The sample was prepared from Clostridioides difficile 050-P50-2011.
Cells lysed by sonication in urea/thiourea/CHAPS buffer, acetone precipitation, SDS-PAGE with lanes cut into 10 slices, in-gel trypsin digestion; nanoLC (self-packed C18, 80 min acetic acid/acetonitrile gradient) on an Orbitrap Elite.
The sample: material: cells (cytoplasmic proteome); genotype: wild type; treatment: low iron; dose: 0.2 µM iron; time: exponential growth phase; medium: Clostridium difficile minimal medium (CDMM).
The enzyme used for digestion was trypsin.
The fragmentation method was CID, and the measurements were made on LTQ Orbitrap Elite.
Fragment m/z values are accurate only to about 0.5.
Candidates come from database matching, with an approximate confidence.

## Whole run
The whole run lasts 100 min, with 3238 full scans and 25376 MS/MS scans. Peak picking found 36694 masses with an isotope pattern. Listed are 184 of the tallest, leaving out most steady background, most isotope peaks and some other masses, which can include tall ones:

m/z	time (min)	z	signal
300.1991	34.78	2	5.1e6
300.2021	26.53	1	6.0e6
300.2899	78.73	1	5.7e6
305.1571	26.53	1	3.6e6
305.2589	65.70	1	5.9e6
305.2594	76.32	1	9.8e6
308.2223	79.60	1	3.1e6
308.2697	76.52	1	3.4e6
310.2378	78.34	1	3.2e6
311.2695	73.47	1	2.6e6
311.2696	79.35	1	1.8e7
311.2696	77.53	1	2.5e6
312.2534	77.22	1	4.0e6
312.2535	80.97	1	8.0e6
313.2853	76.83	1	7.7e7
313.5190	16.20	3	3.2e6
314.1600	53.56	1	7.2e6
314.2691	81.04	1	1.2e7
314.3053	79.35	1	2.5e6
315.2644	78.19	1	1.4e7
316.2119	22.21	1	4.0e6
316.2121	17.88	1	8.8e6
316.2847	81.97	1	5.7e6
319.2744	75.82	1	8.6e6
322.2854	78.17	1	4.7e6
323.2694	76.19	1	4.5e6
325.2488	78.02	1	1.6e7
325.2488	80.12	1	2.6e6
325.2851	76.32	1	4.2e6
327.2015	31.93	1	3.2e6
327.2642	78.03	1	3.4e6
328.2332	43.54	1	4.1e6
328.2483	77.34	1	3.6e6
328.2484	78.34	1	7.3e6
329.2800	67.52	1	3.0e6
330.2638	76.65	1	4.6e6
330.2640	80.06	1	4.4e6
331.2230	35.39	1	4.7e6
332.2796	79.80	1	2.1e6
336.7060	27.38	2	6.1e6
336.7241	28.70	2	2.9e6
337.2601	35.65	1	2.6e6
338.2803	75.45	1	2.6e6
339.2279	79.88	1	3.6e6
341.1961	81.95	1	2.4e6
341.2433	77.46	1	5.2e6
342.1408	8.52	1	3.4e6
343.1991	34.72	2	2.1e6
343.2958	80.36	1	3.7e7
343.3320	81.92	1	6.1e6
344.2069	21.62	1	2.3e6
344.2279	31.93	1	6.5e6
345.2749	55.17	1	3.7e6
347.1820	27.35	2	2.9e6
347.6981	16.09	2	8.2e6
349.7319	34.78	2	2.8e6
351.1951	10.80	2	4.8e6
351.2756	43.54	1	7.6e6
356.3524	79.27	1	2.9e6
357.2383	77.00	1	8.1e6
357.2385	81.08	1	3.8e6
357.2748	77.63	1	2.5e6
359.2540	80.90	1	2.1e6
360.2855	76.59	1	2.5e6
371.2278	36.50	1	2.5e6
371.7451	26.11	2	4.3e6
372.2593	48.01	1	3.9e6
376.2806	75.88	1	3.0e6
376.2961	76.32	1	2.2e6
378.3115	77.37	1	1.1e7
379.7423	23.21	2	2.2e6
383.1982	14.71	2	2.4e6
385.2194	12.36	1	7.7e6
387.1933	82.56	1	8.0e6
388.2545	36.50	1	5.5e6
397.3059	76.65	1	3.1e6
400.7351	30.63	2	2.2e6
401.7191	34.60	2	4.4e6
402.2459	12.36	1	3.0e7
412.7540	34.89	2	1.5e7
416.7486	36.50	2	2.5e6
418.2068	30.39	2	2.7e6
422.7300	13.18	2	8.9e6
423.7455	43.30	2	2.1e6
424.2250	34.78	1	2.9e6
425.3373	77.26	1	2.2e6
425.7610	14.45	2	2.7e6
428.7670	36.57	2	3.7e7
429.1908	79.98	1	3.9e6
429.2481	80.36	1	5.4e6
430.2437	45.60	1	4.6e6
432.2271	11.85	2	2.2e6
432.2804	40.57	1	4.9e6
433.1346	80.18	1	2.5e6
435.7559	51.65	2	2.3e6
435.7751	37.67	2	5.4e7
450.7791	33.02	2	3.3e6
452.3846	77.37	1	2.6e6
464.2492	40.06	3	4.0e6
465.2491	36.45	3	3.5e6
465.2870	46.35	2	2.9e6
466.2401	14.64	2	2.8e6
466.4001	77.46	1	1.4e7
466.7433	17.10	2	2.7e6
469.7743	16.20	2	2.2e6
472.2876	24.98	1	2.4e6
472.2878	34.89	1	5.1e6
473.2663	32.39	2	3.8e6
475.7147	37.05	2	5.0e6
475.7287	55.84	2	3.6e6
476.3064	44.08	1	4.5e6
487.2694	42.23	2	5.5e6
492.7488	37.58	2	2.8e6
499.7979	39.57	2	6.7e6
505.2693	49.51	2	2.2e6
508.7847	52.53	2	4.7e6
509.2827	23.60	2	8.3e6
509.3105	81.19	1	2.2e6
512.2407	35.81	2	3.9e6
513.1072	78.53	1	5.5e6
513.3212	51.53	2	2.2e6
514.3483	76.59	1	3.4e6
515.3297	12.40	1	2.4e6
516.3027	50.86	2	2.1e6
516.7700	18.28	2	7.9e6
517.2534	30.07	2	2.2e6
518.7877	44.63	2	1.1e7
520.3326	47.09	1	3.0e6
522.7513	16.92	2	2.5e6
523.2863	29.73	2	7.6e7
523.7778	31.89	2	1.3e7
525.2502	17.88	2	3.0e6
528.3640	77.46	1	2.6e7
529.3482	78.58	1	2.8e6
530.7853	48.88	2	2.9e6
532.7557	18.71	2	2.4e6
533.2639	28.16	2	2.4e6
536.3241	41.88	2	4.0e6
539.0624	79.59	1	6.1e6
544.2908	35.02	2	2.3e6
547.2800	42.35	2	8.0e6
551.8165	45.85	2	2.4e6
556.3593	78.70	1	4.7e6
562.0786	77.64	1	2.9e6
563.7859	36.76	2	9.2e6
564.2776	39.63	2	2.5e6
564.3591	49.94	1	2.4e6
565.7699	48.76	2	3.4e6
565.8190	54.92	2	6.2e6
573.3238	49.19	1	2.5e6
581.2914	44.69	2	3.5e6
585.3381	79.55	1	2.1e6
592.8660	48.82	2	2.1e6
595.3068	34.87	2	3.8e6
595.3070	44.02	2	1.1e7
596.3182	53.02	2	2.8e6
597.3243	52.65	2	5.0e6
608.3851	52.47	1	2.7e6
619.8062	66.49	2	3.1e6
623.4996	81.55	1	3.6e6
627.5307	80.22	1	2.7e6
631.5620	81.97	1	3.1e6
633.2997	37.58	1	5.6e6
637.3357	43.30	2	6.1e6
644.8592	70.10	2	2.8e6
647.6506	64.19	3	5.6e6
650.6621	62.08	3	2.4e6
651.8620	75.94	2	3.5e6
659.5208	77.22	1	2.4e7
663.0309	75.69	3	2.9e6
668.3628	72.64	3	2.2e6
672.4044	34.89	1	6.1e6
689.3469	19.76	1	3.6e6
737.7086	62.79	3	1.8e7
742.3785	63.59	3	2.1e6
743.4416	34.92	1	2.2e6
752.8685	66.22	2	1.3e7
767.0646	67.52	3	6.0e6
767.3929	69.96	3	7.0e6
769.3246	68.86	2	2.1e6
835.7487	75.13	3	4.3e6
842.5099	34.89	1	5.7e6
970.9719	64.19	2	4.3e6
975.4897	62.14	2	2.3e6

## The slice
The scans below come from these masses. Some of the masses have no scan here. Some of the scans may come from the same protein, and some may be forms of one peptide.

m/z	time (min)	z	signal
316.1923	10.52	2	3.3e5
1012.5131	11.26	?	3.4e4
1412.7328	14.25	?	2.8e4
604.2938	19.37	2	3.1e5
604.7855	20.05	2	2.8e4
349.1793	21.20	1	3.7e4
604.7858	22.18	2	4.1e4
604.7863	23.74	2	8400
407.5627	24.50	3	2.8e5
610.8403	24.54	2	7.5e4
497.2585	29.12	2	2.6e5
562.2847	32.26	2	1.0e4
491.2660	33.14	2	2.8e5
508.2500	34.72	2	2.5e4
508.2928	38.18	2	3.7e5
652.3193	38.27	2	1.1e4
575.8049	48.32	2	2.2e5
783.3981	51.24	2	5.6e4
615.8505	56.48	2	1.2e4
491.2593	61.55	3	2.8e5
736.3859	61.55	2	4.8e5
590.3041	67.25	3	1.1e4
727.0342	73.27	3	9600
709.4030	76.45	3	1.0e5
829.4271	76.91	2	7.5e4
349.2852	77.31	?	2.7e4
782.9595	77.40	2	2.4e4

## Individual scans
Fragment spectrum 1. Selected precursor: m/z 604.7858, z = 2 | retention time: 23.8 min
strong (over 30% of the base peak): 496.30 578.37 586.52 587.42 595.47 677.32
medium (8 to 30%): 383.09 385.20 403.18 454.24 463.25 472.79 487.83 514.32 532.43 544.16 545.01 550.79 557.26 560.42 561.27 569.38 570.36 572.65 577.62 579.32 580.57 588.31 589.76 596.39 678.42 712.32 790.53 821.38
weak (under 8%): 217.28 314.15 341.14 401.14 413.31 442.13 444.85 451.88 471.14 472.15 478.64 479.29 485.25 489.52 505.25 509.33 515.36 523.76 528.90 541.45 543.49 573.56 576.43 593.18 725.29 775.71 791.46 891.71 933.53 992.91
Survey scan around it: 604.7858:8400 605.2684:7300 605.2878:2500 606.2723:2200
Matches:
1. ESTTIVDGSGDK, probability 0.99
From: Chaperonin GroEL (groEL, Q9KKF0)
Explained peaks: 217.28 b2 | 401.14 b4-H2O | 463.25 y5 | 514.32 b5-H2O | 515.36 b5-H2O+i | 532.43 b5 | 560.42 y6-H2O | 578.37 y6 | 579.32 y6+i | 595.47 precursor-H2O^2 | 677.32 y7 | 678.42 y7+i | 790.53 y8 | 791.46 y8+i | 891.71 y9

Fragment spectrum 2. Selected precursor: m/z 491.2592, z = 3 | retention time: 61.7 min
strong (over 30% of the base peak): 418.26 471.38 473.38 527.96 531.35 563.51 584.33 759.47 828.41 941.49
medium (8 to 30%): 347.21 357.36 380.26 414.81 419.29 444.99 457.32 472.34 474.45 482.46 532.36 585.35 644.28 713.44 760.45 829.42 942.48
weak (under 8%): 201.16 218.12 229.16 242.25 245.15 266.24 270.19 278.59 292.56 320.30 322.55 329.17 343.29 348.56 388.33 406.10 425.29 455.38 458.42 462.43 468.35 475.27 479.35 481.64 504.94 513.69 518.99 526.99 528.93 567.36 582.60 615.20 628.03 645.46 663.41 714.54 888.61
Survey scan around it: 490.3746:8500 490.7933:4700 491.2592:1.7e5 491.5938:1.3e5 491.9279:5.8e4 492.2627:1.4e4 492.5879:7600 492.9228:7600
Matches:
1. IQENVEDILAEAK, probability 0.99
From: Uncharacterized protein (KRM00_002204, A0A346WRW8)
Explained peaks: 201.16 y2-NH3 | 218.12 y2 | 242.25 b2 | 266.24 y5^2 | 329.17 y3-H2O | 343.29 a3 | 347.21 y3 | 357.36 b6^2 | 380.26 y7^2 | 414.81 b7^2 | 418.26 y4 | 419.29 y4+i | 444.99 y8^2 | 457.32 a4 | 471.38 b8^2 | 527.96 b9^2 | 531.35 y5 | 532.36 y5+i | 563.51 b10^2 | 567.36 b5-NH3 | 584.33 b5 | 585.35 b5+i | 628.03 b11^2 | 644.28 y6 | 645.46 y6+i | 663.41 b12^2 | 713.44 b6 | 714.54 b6+i | 759.47 y7 | 760.45 y7+i | 828.41 b7 | 829.42 b7+i | 888.61 y8 | 941.49 b8 | 942.48 b8+i

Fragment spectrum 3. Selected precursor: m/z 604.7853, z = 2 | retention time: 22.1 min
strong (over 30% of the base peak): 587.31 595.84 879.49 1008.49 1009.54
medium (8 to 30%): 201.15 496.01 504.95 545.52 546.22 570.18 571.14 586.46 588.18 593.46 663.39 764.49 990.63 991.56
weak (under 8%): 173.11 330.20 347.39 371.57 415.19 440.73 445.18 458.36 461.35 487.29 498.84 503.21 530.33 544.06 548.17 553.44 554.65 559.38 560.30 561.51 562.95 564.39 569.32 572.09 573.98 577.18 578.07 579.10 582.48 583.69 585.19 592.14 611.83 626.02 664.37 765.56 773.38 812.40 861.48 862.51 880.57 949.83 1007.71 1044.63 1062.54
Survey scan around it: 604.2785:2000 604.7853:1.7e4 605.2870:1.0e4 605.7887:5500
Matches:
1. TVEDTN(deam)SNSIK, probability 0.98
From: Uncharacterized protein (KRM00_002204, A0A346WRW8)
Explained peaks: 173.11 a2 | 201.15 b2 | 330.20 b3 | 347.39 y3 | 445.18 b4 | 461.35 y4 | 496.01 y9-H2O^2 | 504.95 y9^2 | 530.33 y5-H2O | 545.52 y10-H2O^2 | 546.22 b5 | 595.84 precursor-H2O^2 | 663.39 y6 | 664.37 y6+i | 764.49 y7 | 765.56 y7+i | 861.48 y8-H2O | 879.49 y8 | 880.57 y8+i | 991.56 y9-NH3 | 1008.49 y9 | 1009.54 y9+i | 1062.54 b10

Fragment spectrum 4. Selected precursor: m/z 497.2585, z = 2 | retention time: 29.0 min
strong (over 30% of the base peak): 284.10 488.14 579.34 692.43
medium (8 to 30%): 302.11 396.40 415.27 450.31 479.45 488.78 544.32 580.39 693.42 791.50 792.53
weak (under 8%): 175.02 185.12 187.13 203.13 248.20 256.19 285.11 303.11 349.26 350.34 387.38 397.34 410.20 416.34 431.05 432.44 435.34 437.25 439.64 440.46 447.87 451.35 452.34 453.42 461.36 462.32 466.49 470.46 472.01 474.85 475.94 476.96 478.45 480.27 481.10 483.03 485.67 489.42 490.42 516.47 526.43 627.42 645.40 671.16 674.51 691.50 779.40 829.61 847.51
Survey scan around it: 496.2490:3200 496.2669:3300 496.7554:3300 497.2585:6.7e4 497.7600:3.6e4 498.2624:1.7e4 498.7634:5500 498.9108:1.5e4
Matches:
1. DSVLETTTK, probability 0.99
From: Uncharacterized protein (KRM00_002204, A0A346WRW8)
Explained peaks: 175.02 a2 | 203.13 b2 | 284.10 b3-H2O | 302.11 b3 | 349.26 y3 | 396.40 y7^2 | 415.27 b4 | 416.34 b4+i | 450.31 y4 | 451.35 y4+i | 488.14 precursor-H2O^2 | 526.43 b5-H2O | 544.32 b5 | 579.34 y5 | 580.39 y5+i | 645.40 b6 | 674.51 y6-H2O | 692.43 y6 | 693.42 y6+i | 791.50 y7 | 792.53 y7+i | 847.51 b8

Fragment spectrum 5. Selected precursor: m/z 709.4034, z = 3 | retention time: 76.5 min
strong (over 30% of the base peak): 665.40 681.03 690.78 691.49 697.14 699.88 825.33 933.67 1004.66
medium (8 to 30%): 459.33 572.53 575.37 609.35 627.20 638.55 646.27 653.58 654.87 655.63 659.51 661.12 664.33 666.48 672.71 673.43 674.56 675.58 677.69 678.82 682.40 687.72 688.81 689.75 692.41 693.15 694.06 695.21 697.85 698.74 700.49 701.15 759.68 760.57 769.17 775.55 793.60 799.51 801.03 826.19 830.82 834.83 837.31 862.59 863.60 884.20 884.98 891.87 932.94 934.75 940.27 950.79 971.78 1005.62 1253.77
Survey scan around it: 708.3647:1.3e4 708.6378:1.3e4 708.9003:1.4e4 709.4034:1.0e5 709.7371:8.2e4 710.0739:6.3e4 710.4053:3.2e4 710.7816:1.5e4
Matches:
1. LLIIAEDVEGEALSTLVVNK, probability 0.90
From: Chaperonin GroEL (groEL, Q9KKF0)
Explained peaks: 459.33 y4 | 572.53 y5 | 653.58 b6 | 673.43 y6 | 760.57 y7 | 825.33 b16-H2O^2 | 884.20 b17^2 | 933.67 b18^2 | 950.79 y18^2 | 1253.77 b12

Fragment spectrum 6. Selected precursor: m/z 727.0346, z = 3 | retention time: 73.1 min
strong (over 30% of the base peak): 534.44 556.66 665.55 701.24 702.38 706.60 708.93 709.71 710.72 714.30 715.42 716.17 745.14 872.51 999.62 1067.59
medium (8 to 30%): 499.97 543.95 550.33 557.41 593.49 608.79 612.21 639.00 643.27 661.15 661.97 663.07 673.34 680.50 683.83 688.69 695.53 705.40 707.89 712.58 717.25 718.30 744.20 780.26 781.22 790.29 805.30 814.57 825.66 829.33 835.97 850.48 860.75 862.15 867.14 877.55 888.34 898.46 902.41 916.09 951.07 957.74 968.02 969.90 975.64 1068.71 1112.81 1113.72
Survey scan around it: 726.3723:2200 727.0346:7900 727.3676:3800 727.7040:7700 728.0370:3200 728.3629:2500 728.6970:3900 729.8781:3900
Matches: unidentified

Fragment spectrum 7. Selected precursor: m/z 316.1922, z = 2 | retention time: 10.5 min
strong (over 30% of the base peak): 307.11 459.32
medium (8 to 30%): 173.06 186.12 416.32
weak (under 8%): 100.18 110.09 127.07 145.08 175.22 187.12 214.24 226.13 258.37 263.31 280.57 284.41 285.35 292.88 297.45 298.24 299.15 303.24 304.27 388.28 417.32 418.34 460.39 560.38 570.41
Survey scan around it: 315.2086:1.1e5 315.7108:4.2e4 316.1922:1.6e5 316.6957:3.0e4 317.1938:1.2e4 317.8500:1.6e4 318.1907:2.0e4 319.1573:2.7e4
Matches:
1. ATAGALK, probability 0.90
From: Uncharacterized protein (KRM00_002204, A0A346WRW8)
Explained peaks: 145.08 a2 | 173.06 b2 | 226.13 b3-H2O | 307.11 precursor-H2O^2 | 388.28 y4 | 459.32 y5 | 460.39 y5+i | 560.38 y6

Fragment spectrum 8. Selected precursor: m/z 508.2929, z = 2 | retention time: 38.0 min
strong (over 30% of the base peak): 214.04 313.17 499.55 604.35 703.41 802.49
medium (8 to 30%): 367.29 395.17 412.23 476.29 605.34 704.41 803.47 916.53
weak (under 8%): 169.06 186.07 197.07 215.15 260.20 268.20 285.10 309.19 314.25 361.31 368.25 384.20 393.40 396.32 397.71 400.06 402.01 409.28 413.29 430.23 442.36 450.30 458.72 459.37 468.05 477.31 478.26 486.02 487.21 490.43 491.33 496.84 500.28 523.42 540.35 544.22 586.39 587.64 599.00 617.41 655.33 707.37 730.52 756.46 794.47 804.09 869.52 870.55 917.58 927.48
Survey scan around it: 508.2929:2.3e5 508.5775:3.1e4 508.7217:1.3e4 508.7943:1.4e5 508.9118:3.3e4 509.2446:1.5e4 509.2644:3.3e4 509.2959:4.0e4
Matches:
1. VNVVQDTLK, probability 0.99
From: Uncharacterized protein (KRM00_002204, A0A346WRW8)
Explained peaks: 186.07 a2 | 197.07 b2-NH3 | 214.04 b2 | 313.17 b3 | 361.31 y3 | 395.17 b4-NH3 | 396.32 b4-NH3+i | 412.23 b4 | 413.29 b4+i | 458.72 y8^2 | 476.29 y4 | 477.31 y4+i | 499.55 precursor-H2O^2 | 540.35 b5 | 604.35 y5 | 605.34 y5+i | 655.33 b6 | 703.41 y6 | 704.41 y6+i | 802.49 y7 | 803.47 y7+i | 869.52 b8 | 870.55 b8+i | 916.53 y8 | 917.58 y8+i

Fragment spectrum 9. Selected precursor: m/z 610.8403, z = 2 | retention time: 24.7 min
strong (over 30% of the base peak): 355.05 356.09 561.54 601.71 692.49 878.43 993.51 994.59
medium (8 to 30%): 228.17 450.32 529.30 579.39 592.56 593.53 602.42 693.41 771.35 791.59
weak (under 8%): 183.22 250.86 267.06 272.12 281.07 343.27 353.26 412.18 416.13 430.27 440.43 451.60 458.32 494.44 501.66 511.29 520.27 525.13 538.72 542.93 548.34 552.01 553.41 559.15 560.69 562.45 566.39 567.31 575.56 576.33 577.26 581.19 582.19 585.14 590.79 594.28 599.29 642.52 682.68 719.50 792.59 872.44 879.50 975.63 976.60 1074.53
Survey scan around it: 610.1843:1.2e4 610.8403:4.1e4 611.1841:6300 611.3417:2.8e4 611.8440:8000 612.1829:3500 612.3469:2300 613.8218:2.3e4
Compared with scan 4, the neutral mass is about 227.16 Da heavier. Recurring here: that scan's y4, y5, y6 and y7. Shifted by that mass: scan 4's b2 to 430.27 (b4 here), b3 to 529.30 (b5 here), b4 to 642.52 (b6 here), b5 to 771.35 (b7 here), b6 to 872.44 (b8 here).
Matches:
1. VKDSVLETTTK, probability 0.99
From: Uncharacterized protein (KRM00_002204, A0A346WRW8)
Explained peaks: 228.17 b2 | 343.27 b3 | 412.18 b4-H2O | 430.27 b4 | 450.32 y4 | 511.29 b5-H2O | 529.30 b5 | 561.54 y10^2 | 579.39 y5 | 601.71 precursor-H2O^2 | 642.52 b6 | 692.49 y6 | 693.41 y6+i | 771.35 b7 | 791.59 y7 | 792.59 y7+i | 872.44 b8 | 878.43 y8 | 879.50 y8+i | 975.63 y9-H2O | 993.51 y9 | 994.59 y9+i | 1074.53 b10

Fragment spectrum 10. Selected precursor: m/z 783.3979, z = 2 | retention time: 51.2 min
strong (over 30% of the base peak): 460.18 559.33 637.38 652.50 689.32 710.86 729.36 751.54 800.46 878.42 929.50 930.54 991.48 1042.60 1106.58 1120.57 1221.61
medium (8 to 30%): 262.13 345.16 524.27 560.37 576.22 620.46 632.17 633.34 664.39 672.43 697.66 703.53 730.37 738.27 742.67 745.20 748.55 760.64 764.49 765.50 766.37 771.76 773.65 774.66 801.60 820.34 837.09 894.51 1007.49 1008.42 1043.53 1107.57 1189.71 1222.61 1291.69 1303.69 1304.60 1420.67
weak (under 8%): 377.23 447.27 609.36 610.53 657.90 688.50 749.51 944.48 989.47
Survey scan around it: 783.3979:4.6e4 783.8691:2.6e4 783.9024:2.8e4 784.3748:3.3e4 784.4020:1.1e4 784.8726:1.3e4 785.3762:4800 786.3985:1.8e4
Matches:
1. YVNM(ox)IEAGIVDPTK, probability 0.99
From: Chaperonin GroEL (groEL, Q9KKF0)
Explained peaks: 345.16 y3 | 377.23 b3 | 460.18 y4 | 524.27 b4 | 559.33 y5 | 560.37 y5+i | 609.36 a5 | 637.38 b5 | 652.50 y12^2 | 672.43 y6 | 729.36 y7 | 730.37 y7+i | 738.27 a6 | 766.37 b6 | 774.66 precursor-H2O^2 | 800.46 y8 | 801.60 y8+i | 820.34 b7-NH3 | 894.51 b8 | 929.50 y9 | 930.54 y9+i | 989.47 b9-H2O | 1007.49 b9 | 1008.42 b9+i | 1042.60 y10 | 1043.53 y10+i | 1106.58 b10 | 1107.57 b10+i | 1189.71 y11 | 1221.61 b11 | 1222.61 b11+i | 1303.69 y12 | 1304.60 y12+i

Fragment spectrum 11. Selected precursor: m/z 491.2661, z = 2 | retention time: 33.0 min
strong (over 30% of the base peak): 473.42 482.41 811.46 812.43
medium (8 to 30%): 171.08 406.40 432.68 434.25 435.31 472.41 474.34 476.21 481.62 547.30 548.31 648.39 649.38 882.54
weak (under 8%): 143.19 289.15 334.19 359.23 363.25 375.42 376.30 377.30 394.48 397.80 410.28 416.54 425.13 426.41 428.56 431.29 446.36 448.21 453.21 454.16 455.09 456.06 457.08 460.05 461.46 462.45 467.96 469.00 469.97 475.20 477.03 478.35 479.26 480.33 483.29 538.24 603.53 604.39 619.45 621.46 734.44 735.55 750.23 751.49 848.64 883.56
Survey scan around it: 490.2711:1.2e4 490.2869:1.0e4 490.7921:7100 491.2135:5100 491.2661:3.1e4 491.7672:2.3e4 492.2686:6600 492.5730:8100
Matches:
1. VAYTLATDK, probability 0.99
From: Putative amino acid permease (steT, A0A031W9F6)
Explained peaks: 143.19 a2 | 171.08 b2 | 334.19 b3 | 363.25 y3 | 406.40 y7^2 | 434.25 y4 | 482.41 precursor-H2O^2 | 547.30 y5 | 619.45 b6 | 648.39 y6 | 649.38 y6+i | 811.46 y7 | 812.43 y7+i | 882.54 y8 | 883.56 y8+i

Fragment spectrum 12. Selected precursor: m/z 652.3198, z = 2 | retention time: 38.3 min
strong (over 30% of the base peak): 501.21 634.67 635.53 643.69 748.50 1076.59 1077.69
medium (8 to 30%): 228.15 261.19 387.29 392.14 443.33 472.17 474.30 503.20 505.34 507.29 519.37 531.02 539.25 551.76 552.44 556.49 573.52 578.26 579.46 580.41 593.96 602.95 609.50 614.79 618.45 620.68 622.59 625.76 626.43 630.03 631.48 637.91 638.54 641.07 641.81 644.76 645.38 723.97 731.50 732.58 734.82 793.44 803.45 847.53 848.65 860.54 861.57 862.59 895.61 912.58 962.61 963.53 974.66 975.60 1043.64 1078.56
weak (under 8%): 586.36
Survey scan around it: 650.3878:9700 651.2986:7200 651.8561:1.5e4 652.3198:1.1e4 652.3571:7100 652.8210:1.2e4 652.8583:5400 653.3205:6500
Matches:
1. VQNDVNEIMNK, probability 0.99
From: Lipoprotein (CD630_10800, Q18AT3)
Explained peaks: 228.15 b2 | 261.19 y2 | 392.14 y3 | 505.34 y4 | 539.25 b5-NH3 or y9^2 | 556.49 b5 | 602.95 y10^2 | 634.67 y5 | 643.69 precursor-H2O^2 | 748.50 y6 | 847.53 y7 | 895.61 b8-NH3 | 912.58 b8 | 962.61 y8 | 1043.64 b9 | 1076.59 y9 | 1077.69 y9+i

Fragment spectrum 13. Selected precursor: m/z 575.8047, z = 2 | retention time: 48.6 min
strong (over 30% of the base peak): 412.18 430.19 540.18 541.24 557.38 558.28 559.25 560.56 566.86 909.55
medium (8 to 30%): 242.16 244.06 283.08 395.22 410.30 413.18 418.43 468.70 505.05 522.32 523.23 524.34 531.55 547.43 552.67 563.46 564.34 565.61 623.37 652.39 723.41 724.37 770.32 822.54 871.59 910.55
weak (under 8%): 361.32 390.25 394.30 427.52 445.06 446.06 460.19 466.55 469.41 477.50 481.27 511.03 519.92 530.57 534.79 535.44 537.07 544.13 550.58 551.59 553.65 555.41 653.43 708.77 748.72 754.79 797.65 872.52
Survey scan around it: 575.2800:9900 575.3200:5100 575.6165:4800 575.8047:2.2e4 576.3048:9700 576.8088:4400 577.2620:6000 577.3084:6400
Matches: not identified

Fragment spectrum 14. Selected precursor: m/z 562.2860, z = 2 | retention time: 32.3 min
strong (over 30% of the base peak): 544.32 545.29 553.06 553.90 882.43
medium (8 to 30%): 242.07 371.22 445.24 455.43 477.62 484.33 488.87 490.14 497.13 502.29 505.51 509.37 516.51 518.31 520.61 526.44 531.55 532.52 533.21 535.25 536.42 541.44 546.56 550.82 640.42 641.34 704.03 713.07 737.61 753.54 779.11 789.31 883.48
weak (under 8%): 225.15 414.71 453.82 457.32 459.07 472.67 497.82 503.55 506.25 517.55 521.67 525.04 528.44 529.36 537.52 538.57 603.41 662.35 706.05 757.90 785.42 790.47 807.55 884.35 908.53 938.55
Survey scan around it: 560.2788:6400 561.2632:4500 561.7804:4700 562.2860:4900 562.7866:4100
Matches:
1. LQELYNSEK, probability 0.99
From: Ribosome-binding ATPase YchF (engD, A0AAX3GYP8)
Explained peaks: 225.15 b2-NH3 | 242.07 b2 | 371.22 b3 | 484.33 b4 | 553.06 precursor-H2O^2 | 640.42 y5 | 641.34 y5+i | 753.54 y6 | 882.43 y7 | 883.48 y7+i

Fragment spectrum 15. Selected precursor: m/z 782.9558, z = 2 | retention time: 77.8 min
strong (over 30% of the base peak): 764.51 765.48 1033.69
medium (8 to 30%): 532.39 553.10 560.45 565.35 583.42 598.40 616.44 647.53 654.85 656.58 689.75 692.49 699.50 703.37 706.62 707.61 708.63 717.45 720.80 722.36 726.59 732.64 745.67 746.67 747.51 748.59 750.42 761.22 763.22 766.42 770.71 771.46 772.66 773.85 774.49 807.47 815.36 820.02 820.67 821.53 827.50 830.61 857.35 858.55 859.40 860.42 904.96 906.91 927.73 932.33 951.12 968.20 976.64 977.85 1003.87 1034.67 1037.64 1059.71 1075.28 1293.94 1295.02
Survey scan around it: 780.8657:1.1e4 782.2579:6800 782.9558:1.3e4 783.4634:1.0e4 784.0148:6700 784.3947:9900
Matches:
1. TGIFLGGVLFGTVGVK, probability 0.90
From: Uncharacterized protein (KRM00_002204, A0A346WRW8)
Explained peaks: 532.39 b5 | 560.45 y6 | 707.61 y7 | 708.63 y7+i | 732.64 y15^2 | 745.67 b8 | 820.67 y8 | 821.53 y8+i | 858.55 b9 | 976.64 y10 | 1033.69 y11 | 1034.67 y11+i | 1293.94 y13

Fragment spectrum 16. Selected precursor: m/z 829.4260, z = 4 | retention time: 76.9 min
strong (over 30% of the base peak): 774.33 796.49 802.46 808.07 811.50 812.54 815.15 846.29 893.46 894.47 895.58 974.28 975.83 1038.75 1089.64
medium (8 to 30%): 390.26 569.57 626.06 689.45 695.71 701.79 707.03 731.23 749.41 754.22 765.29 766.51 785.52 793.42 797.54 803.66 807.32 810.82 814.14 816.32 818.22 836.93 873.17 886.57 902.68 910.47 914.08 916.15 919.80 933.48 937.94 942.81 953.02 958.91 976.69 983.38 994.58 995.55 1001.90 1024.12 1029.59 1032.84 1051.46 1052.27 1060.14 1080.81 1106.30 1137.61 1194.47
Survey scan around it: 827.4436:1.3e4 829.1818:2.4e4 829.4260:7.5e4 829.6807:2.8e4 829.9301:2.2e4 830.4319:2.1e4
Matches:
1. QIAINAGLEGAVIVQNVVN(deam)SEAETGFDALNEK, probability 0.55
2. QIAINAGLEGAVIVQN(deam)VVNSEAETGFDALNEK, probability 0.20
Too few site-determining ions to place the modification firmly.
From: Chaperonin GroEL (groEL, Q9KKF0), if the peptide is right
Explained peaks, taking the likeliest candidate: 390.26 y3 | 689.45 y6 | 796.49 b16^2 | 846.29 b17^2 | 893.46 y8 | 894.47 y8+i | 895.58 b18^2 | 910.47 b9 | 919.80 y17^2 | 953.02 b19^2 | 983.38 y18^2 | 994.58 y9 | 995.55 y9+i | 1032.84 y19^2 | 1038.75 b11 | 1089.64 y20^2 | 1137.61 b12 | 1194.47 y11

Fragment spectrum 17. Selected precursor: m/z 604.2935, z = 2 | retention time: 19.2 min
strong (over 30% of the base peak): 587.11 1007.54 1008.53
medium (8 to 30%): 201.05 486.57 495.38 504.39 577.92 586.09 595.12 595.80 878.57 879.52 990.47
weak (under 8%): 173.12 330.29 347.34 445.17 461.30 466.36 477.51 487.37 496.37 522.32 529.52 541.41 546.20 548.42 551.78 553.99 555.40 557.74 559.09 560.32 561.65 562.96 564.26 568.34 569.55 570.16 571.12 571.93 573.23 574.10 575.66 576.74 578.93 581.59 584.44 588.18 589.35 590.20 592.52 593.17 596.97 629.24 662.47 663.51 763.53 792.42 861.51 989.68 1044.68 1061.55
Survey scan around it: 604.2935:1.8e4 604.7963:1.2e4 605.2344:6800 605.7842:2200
Against scan 3, the neutral mass is about 0.98 Da lighter. The peaks in common include that scan's b2, b4, b5, y3 and y4.
Matches:
1. TVEDTNSNSIK, probability 0.99
From: Uncharacterized protein (KRM00_002204, A0A346WRW8)
Explained peaks: 201.05 b2 | 347.34 y3 | 445.17 b4 | 461.30 y4 | 495.38 y9-H2O^2 | 504.39 y9^2 | 546.20 b5 | 548.42 y5 | 553.99 y10^2 | 595.12 precursor-H2O^2 | 662.47 y6 | 663.51 y6+i | 763.53 y7 | 878.57 y8 | 879.52 y8+i | 990.47 y9-NH3 | 1007.54 y9 | 1008.53 y9+i | 1061.55 b10

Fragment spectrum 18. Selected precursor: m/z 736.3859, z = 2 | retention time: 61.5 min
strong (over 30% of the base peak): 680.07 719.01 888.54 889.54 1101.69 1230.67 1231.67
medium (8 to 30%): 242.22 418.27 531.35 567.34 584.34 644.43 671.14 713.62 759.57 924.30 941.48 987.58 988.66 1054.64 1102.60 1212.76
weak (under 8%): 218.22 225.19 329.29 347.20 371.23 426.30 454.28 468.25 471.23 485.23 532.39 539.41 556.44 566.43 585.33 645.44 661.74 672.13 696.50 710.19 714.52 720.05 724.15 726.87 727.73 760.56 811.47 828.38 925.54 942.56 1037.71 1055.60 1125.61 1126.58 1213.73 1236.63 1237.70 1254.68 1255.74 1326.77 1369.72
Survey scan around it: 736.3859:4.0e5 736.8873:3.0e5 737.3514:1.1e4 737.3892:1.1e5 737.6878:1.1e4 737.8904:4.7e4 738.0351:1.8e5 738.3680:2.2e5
The same neutral mass as scan 2, in a different charge state and at about the same time. The peaks in common include scan 2's b8, y2, y3, y4, y5, y6, y7 and y8.
Matches:
1. IQENVEDILAEAK, probability 0.99
From: Uncharacterized protein (KRM00_002204, A0A346WRW8)
Explained peaks: 218.22 y2 | 225.19 b2-NH3 | 242.22 b2 | 329.29 y3-H2O | 347.20 y3 | 371.23 b3 | 418.27 y4 | 468.25 b4-NH3 | 485.23 b4 | 531.35 y5 | 532.39 y5+i | 556.44 a5 | 566.43 b5-H2O | 567.34 b5-NH3 | 584.34 b5 | 585.33 b5+i | 644.43 y6 | 645.44 y6+i | 671.14 y12-H2O^2 | 680.07 y12^2 | 696.50 b6-NH3 | 759.57 y7 | 760.56 y7+i | 811.47 b7-NH3 | 828.38 b7 | 888.54 y8 | 889.54 y8+i | 941.48 b8 | 942.56 b8+i | 987.58 y9 | 988.66 y9+i | 1054.64 b9 | 1055.60 b9+i | 1101.69 y10 | 1102.60 y10+i | 1125.61 b10 | 1126.58 b10+i | 1230.67 y11 | 1231.67 y11+i | 1236.63 b11-H2O | 1237.70 b11-NH3 | 1254.68 b11 | 1255.74 b11+i

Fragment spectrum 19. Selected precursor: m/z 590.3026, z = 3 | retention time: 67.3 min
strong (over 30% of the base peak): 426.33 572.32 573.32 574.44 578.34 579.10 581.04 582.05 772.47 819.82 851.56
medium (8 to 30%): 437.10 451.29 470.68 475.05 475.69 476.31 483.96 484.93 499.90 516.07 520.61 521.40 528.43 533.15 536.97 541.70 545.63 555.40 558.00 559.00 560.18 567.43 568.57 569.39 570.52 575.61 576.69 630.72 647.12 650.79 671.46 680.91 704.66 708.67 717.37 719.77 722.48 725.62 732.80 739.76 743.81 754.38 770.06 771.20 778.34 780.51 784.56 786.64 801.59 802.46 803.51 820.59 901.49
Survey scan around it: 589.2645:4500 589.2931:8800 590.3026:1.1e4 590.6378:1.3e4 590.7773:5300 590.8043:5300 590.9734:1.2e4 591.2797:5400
Matches:
1. ILDQFSVM(ox)FGSPVANK, probability 0.30
From: Voltage gated chloride channel family protein (clcA_2, A0AAX3H1C5), if the peptide is right
Explained peaks: 483.96 y9^2 | 528.43 y5 | 704.66 b6 | 719.77 b13^2 | 803.51 b7 | 819.82 y8 or y15-H2O^2

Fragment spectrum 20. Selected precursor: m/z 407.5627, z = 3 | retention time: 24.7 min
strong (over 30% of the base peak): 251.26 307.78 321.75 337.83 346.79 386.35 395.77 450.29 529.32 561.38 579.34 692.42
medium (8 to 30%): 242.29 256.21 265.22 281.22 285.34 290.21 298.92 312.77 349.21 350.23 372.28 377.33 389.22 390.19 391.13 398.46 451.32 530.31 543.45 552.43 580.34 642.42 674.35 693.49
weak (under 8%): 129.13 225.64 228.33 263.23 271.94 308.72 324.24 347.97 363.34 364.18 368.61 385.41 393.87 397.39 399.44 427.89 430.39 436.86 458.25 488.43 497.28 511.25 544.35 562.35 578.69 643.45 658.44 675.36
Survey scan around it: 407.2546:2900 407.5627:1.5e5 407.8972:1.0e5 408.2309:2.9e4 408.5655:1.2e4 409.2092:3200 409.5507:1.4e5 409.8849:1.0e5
The same neutral mass as scan 9, at another charge and at about the same time. Recurring here: scan 9's b2, b4, b5, b6, y4, y5, y6 and y10^2.
Matches:
1. VKDSVLETTTK, probability 0.99
From: Uncharacterized protein (KRM00_002204, A0A346WRW8)
Explained peaks: 129.13 y1-H2O | 225.64 y4^2 | 228.33 b2 | 256.21 b5-H2O^2 | 265.22 b5^2 | 281.22 y5-H2O^2 | 290.21 y5^2 | 312.77 b6-H2O^2 | 321.75 b6^2 | 346.79 y6^2 | 349.21 y3 | 377.33 b7-H2O^2 | 386.35 b7^2 | 430.39 b4 | 436.86 b8^2 | 450.29 y4 | 451.32 y4+i | 497.28 y9^2 | 529.32 b5 | 530.31 b5+i | 552.43 y10-H2O^2 | 561.38 y10^2 | 579.34 y5 | 580.34 y5+i | 642.42 b6 | 643.45 b6+i | 692.42 y6 | 693.49 y6+i

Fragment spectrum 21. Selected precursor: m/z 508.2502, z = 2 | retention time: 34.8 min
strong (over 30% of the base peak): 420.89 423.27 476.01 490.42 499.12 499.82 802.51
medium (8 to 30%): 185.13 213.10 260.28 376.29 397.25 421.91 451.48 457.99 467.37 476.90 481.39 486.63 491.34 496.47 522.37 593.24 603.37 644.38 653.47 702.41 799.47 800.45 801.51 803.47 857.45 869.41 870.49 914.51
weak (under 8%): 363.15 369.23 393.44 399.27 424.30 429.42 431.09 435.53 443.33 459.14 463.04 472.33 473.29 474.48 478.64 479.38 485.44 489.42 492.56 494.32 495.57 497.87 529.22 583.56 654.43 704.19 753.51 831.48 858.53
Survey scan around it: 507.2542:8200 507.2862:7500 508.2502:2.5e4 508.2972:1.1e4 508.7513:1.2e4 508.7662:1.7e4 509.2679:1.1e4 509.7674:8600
Matches:
1. TGGM(ox)MVYIK, probability 0.98
From: Putative amino acid permease (steT, A0A031W9F6)
Explained peaks: 260.28 y2 | 363.15 b4 | 423.27 y3 | 424.30 y3+i | 429.42 y7^2 | 457.99 y8^2 | 494.32 b5 | 499.12 precursor-H2O^2 | 522.37 y4 | 593.24 b6 | 653.47 y5 | 654.43 y5+i | 800.45 y6 | 857.45 y7 | 858.53 y7+i | 869.41 b8 | 870.49 b8+i | 914.51 y8

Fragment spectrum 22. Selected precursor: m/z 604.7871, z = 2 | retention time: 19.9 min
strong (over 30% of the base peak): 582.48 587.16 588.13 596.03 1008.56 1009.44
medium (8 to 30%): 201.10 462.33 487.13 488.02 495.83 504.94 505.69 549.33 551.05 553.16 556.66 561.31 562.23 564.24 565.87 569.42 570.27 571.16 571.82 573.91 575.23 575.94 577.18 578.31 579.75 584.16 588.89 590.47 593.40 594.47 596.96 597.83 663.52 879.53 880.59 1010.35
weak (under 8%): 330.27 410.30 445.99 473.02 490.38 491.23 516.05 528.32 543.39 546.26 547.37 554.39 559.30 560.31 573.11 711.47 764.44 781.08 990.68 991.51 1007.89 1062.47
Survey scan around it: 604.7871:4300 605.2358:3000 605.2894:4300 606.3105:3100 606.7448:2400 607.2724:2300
Same precursor as scan 3, but 2 min earlier. A modification may sit on another residue here, which would move the fragments between the two sites. Shared peaks include scan 3's b2, b5, b10, y6, y7, y8, y9 and y9^2.
Matches:
1. TVEDTNSN(deam)SIK, probability 0.95
From: Uncharacterized protein (KRM00_002204, A0A346WRW8)
Explained peaks: 201.10 b2 | 462.33 y4 | 504.94 y9^2 | 528.32 b5-H2O | 546.26 b5 | 549.33 y5 | 596.03 precursor-H2O^2 | 663.52 y6 | 764.44 y7 | 879.53 y8 | 880.59 y8+i | 1008.56 y9 | 1009.44 y9+i | 1062.47 b10

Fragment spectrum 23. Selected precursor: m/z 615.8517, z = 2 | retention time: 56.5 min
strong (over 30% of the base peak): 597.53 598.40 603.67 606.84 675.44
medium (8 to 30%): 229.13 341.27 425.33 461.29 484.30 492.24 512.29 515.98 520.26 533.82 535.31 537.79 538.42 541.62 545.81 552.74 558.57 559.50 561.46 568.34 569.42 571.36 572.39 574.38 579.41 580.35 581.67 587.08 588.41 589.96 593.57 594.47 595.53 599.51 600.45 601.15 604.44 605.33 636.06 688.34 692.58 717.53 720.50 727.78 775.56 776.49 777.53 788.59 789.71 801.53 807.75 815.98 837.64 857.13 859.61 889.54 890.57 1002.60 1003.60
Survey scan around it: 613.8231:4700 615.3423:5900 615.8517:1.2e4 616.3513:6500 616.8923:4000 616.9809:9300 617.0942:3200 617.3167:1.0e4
Matches:
1. EVLTISIVDNK, probability 0.99
From: Lipoprotein (CD630_10800, Q18AT3)
Explained peaks: 229.13 b2 | 425.33 b4-H2O | 538.42 b5-H2O | 588.41 y5 | 606.84 precursor-H2O^2 | 675.44 y6 | 788.59 y7 | 837.64 b8-H2O | 889.54 y8 | 890.57 y8+i | 1002.60 y9 | 1003.60 y9+i

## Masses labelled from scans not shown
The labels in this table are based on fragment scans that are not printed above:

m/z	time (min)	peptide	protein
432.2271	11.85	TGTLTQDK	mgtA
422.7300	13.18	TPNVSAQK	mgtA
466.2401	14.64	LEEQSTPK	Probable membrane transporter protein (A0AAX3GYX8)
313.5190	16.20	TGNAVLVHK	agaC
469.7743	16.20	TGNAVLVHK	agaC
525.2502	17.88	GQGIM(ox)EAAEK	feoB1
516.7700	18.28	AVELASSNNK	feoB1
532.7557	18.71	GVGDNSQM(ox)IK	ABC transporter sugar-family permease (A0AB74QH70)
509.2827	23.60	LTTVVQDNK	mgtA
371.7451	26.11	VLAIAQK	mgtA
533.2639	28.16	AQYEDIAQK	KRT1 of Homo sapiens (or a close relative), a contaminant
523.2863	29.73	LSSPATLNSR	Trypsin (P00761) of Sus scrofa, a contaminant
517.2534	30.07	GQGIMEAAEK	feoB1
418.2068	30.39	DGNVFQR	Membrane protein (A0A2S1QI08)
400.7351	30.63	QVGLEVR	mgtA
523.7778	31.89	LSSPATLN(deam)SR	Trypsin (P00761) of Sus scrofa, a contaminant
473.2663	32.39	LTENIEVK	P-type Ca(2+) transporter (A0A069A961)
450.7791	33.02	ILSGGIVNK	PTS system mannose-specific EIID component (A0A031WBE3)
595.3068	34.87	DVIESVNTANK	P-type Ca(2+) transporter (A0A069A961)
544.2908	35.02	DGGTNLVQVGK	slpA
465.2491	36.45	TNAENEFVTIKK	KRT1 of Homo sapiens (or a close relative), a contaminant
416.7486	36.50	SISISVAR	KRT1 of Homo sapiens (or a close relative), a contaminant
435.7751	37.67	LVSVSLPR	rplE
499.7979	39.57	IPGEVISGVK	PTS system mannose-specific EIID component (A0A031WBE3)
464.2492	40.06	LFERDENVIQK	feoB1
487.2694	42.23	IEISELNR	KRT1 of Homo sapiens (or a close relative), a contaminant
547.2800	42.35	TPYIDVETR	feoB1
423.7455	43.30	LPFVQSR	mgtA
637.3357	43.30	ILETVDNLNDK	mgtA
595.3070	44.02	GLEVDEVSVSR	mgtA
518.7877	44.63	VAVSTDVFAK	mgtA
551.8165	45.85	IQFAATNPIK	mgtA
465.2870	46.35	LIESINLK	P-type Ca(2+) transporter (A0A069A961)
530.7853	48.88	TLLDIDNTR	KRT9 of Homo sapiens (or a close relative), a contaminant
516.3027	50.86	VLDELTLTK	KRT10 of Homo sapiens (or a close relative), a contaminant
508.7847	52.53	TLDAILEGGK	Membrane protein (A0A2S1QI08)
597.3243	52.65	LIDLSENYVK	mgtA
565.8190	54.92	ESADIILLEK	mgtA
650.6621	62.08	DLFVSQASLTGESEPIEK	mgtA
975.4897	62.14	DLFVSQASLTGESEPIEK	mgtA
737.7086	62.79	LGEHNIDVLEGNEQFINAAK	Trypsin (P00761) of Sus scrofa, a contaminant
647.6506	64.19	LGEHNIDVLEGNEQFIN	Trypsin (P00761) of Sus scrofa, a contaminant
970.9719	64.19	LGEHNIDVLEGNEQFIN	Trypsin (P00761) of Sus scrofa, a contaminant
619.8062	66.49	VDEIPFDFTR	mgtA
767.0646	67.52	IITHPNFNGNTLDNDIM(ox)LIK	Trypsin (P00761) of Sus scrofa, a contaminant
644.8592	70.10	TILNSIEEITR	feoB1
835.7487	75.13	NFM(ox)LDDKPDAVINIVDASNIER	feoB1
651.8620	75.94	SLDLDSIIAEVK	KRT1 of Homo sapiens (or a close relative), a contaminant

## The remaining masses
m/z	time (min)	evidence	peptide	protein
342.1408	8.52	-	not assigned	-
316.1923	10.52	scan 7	ATAGALK	Uncharacterized protein (A0A346WRW8)
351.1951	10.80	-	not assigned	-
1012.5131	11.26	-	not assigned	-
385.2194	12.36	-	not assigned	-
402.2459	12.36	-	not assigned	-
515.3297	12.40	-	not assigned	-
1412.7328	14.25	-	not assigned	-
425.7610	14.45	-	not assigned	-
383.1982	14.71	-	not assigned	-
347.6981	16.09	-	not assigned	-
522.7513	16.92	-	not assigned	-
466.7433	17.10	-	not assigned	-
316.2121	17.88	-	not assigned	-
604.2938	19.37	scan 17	TVEDTNSNSIK	Uncharacterized protein (A0A346WRW8)
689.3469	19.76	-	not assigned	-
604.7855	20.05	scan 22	TVEDTNSN(deam)SIK	Uncharacterized protein (A0A346WRW8)
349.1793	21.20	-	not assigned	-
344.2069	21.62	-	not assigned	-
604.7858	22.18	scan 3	TVEDTN(deam)SNSIK	Uncharacterized protein (A0A346WRW8)
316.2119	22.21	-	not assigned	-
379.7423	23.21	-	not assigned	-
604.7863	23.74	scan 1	ESTTIVDGSGDK	groEL
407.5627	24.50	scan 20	VKDSVLETTTK	Uncharacterized protein (A0A346WRW8)
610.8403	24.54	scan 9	VKDSVLETTTK	Uncharacterized protein (A0A346WRW8)
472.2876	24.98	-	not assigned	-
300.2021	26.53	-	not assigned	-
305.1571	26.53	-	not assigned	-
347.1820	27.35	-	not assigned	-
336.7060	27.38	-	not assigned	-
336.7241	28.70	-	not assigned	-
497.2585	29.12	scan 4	DSVLETTTK	Uncharacterized protein (A0A346WRW8)
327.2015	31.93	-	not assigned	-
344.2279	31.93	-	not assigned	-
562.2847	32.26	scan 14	LQELYNSEK	engD
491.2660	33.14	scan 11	VAYTLATDK	steT
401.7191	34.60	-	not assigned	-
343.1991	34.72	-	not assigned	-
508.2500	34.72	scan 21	TGGM(ox)MVYIK	steT
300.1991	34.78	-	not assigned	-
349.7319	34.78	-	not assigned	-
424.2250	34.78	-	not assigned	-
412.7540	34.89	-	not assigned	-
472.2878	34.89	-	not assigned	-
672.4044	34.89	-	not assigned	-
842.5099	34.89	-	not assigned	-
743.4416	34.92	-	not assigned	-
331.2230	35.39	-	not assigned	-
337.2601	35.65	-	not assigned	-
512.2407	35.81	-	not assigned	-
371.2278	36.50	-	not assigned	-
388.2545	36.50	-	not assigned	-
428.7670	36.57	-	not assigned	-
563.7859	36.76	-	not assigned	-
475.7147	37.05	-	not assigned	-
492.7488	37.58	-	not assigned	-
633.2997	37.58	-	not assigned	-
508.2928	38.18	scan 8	VNVVQDTLK	Uncharacterized protein (A0A346WRW8)
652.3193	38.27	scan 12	VQNDVNEIMNK	Lipoprotein (Q18AT3)
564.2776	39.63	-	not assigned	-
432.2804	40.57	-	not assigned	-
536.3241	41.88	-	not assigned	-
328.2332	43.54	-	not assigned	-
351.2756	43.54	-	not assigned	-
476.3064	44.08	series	probably a PEG-type polymer or detergent, one of a series with steps of C2H4O	-
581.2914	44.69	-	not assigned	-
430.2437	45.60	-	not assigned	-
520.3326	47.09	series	probably a PEG-type polymer or detergent, one of a series with steps of C2H4O	-
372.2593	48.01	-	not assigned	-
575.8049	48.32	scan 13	not assigned	-
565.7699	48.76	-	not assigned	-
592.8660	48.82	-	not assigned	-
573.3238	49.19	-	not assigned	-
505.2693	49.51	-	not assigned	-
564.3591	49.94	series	probably a PEG-type polymer or detergent, one of a series with steps of C2H4O	-
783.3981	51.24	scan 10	YVNM(ox)IEAGIVDPTK	groEL
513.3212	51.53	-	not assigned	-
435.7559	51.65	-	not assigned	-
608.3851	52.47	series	probably a PEG-type polymer or detergent, one of a series with steps of C2H4O	-
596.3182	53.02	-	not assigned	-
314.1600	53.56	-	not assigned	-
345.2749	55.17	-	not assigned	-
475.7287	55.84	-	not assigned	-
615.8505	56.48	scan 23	EVLTISIVDNK	Lipoprotein (Q18AT3)
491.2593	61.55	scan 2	IQENVEDILAEAK	Uncharacterized protein (A0A346WRW8)
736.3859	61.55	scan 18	IQENVEDILAEAK	Uncharacterized protein (A0A346WRW8)
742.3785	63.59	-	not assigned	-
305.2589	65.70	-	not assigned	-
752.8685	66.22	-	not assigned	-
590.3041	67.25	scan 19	ILDQFSVM(ox)FGSPVANK (only a guess)	Voltage gated chloride channel family protein (A0AAX3H1C5), if the peptide is right
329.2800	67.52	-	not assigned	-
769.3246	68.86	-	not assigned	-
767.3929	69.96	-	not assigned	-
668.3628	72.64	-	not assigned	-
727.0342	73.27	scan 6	not assigned	-
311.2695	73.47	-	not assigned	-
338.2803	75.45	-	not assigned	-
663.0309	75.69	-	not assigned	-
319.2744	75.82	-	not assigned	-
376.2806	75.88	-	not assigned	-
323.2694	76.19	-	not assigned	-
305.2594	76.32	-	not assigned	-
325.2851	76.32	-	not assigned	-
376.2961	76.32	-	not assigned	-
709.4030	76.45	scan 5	LLIIAEDVEGEALSTLVVNK	groEL
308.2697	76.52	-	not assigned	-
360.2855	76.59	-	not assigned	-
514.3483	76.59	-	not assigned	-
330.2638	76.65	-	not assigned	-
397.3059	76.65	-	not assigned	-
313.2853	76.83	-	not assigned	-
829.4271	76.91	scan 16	QIAINAGLEGAVIVQNVVN(deam)SEAETGFDALNEK (uncertain)	groEL, if the peptide is right
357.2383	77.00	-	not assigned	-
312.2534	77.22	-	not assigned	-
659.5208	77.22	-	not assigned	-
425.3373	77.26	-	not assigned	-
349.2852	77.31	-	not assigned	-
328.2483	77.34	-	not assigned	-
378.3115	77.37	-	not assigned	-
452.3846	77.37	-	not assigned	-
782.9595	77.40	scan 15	TGIFLGGVLFGTVGVK	Uncharacterized protein (A0A346WRW8)
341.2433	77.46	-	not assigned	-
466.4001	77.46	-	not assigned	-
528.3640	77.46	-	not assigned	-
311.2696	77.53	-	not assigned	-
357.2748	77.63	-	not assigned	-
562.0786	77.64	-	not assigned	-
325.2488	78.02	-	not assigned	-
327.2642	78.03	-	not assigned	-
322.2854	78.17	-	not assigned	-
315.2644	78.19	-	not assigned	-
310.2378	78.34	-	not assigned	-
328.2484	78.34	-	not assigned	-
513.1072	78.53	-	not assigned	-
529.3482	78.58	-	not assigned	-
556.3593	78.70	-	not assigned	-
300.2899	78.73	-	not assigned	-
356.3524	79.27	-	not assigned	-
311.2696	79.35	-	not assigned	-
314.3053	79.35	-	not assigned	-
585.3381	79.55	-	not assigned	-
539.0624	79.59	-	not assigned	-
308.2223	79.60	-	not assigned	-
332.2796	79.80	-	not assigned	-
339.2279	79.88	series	probably a PEG-type polymer or detergent, one of a series with steps of C2H4O	-
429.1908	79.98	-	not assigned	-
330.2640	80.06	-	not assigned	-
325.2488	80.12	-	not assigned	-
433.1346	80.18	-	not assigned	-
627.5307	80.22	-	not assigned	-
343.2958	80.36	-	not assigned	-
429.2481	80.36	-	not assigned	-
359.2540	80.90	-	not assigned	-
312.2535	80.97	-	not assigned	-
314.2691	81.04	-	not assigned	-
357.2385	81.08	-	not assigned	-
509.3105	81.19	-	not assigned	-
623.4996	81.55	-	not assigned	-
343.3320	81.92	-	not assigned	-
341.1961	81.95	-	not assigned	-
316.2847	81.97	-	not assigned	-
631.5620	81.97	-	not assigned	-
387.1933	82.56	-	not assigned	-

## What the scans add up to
- Scans 1, 5 and 10: 3 peptides of Chaperonin GroEL (groEL, Q9KKF0). These scans cover residues 245-264, 326-337 and 484-497 of its 540 residues. Scan 16 may belong here too.
- Scans 2, 3, 4, 7, 8, 9, 15, 17, 18, 20 and 22: 7 peptides of Uncharacterized protein (KRM00_002204, A0A346WRW8). These scans cover residues 9-24, 38-68, 81-89 and 102-112 of its 131 residues.
- Scans 11 and 21: 2 peptides of Putative amino acid permease (steT, A0A031W9F6). These scans cover residues 74-82 and 303-311 of its 442 residues.
- Scans 12 and 23: 2 peptides of Lipoprotein (CD630_10800, Q18AT3). These scans cover residues 44-54 and 212-222 of its 244 residues.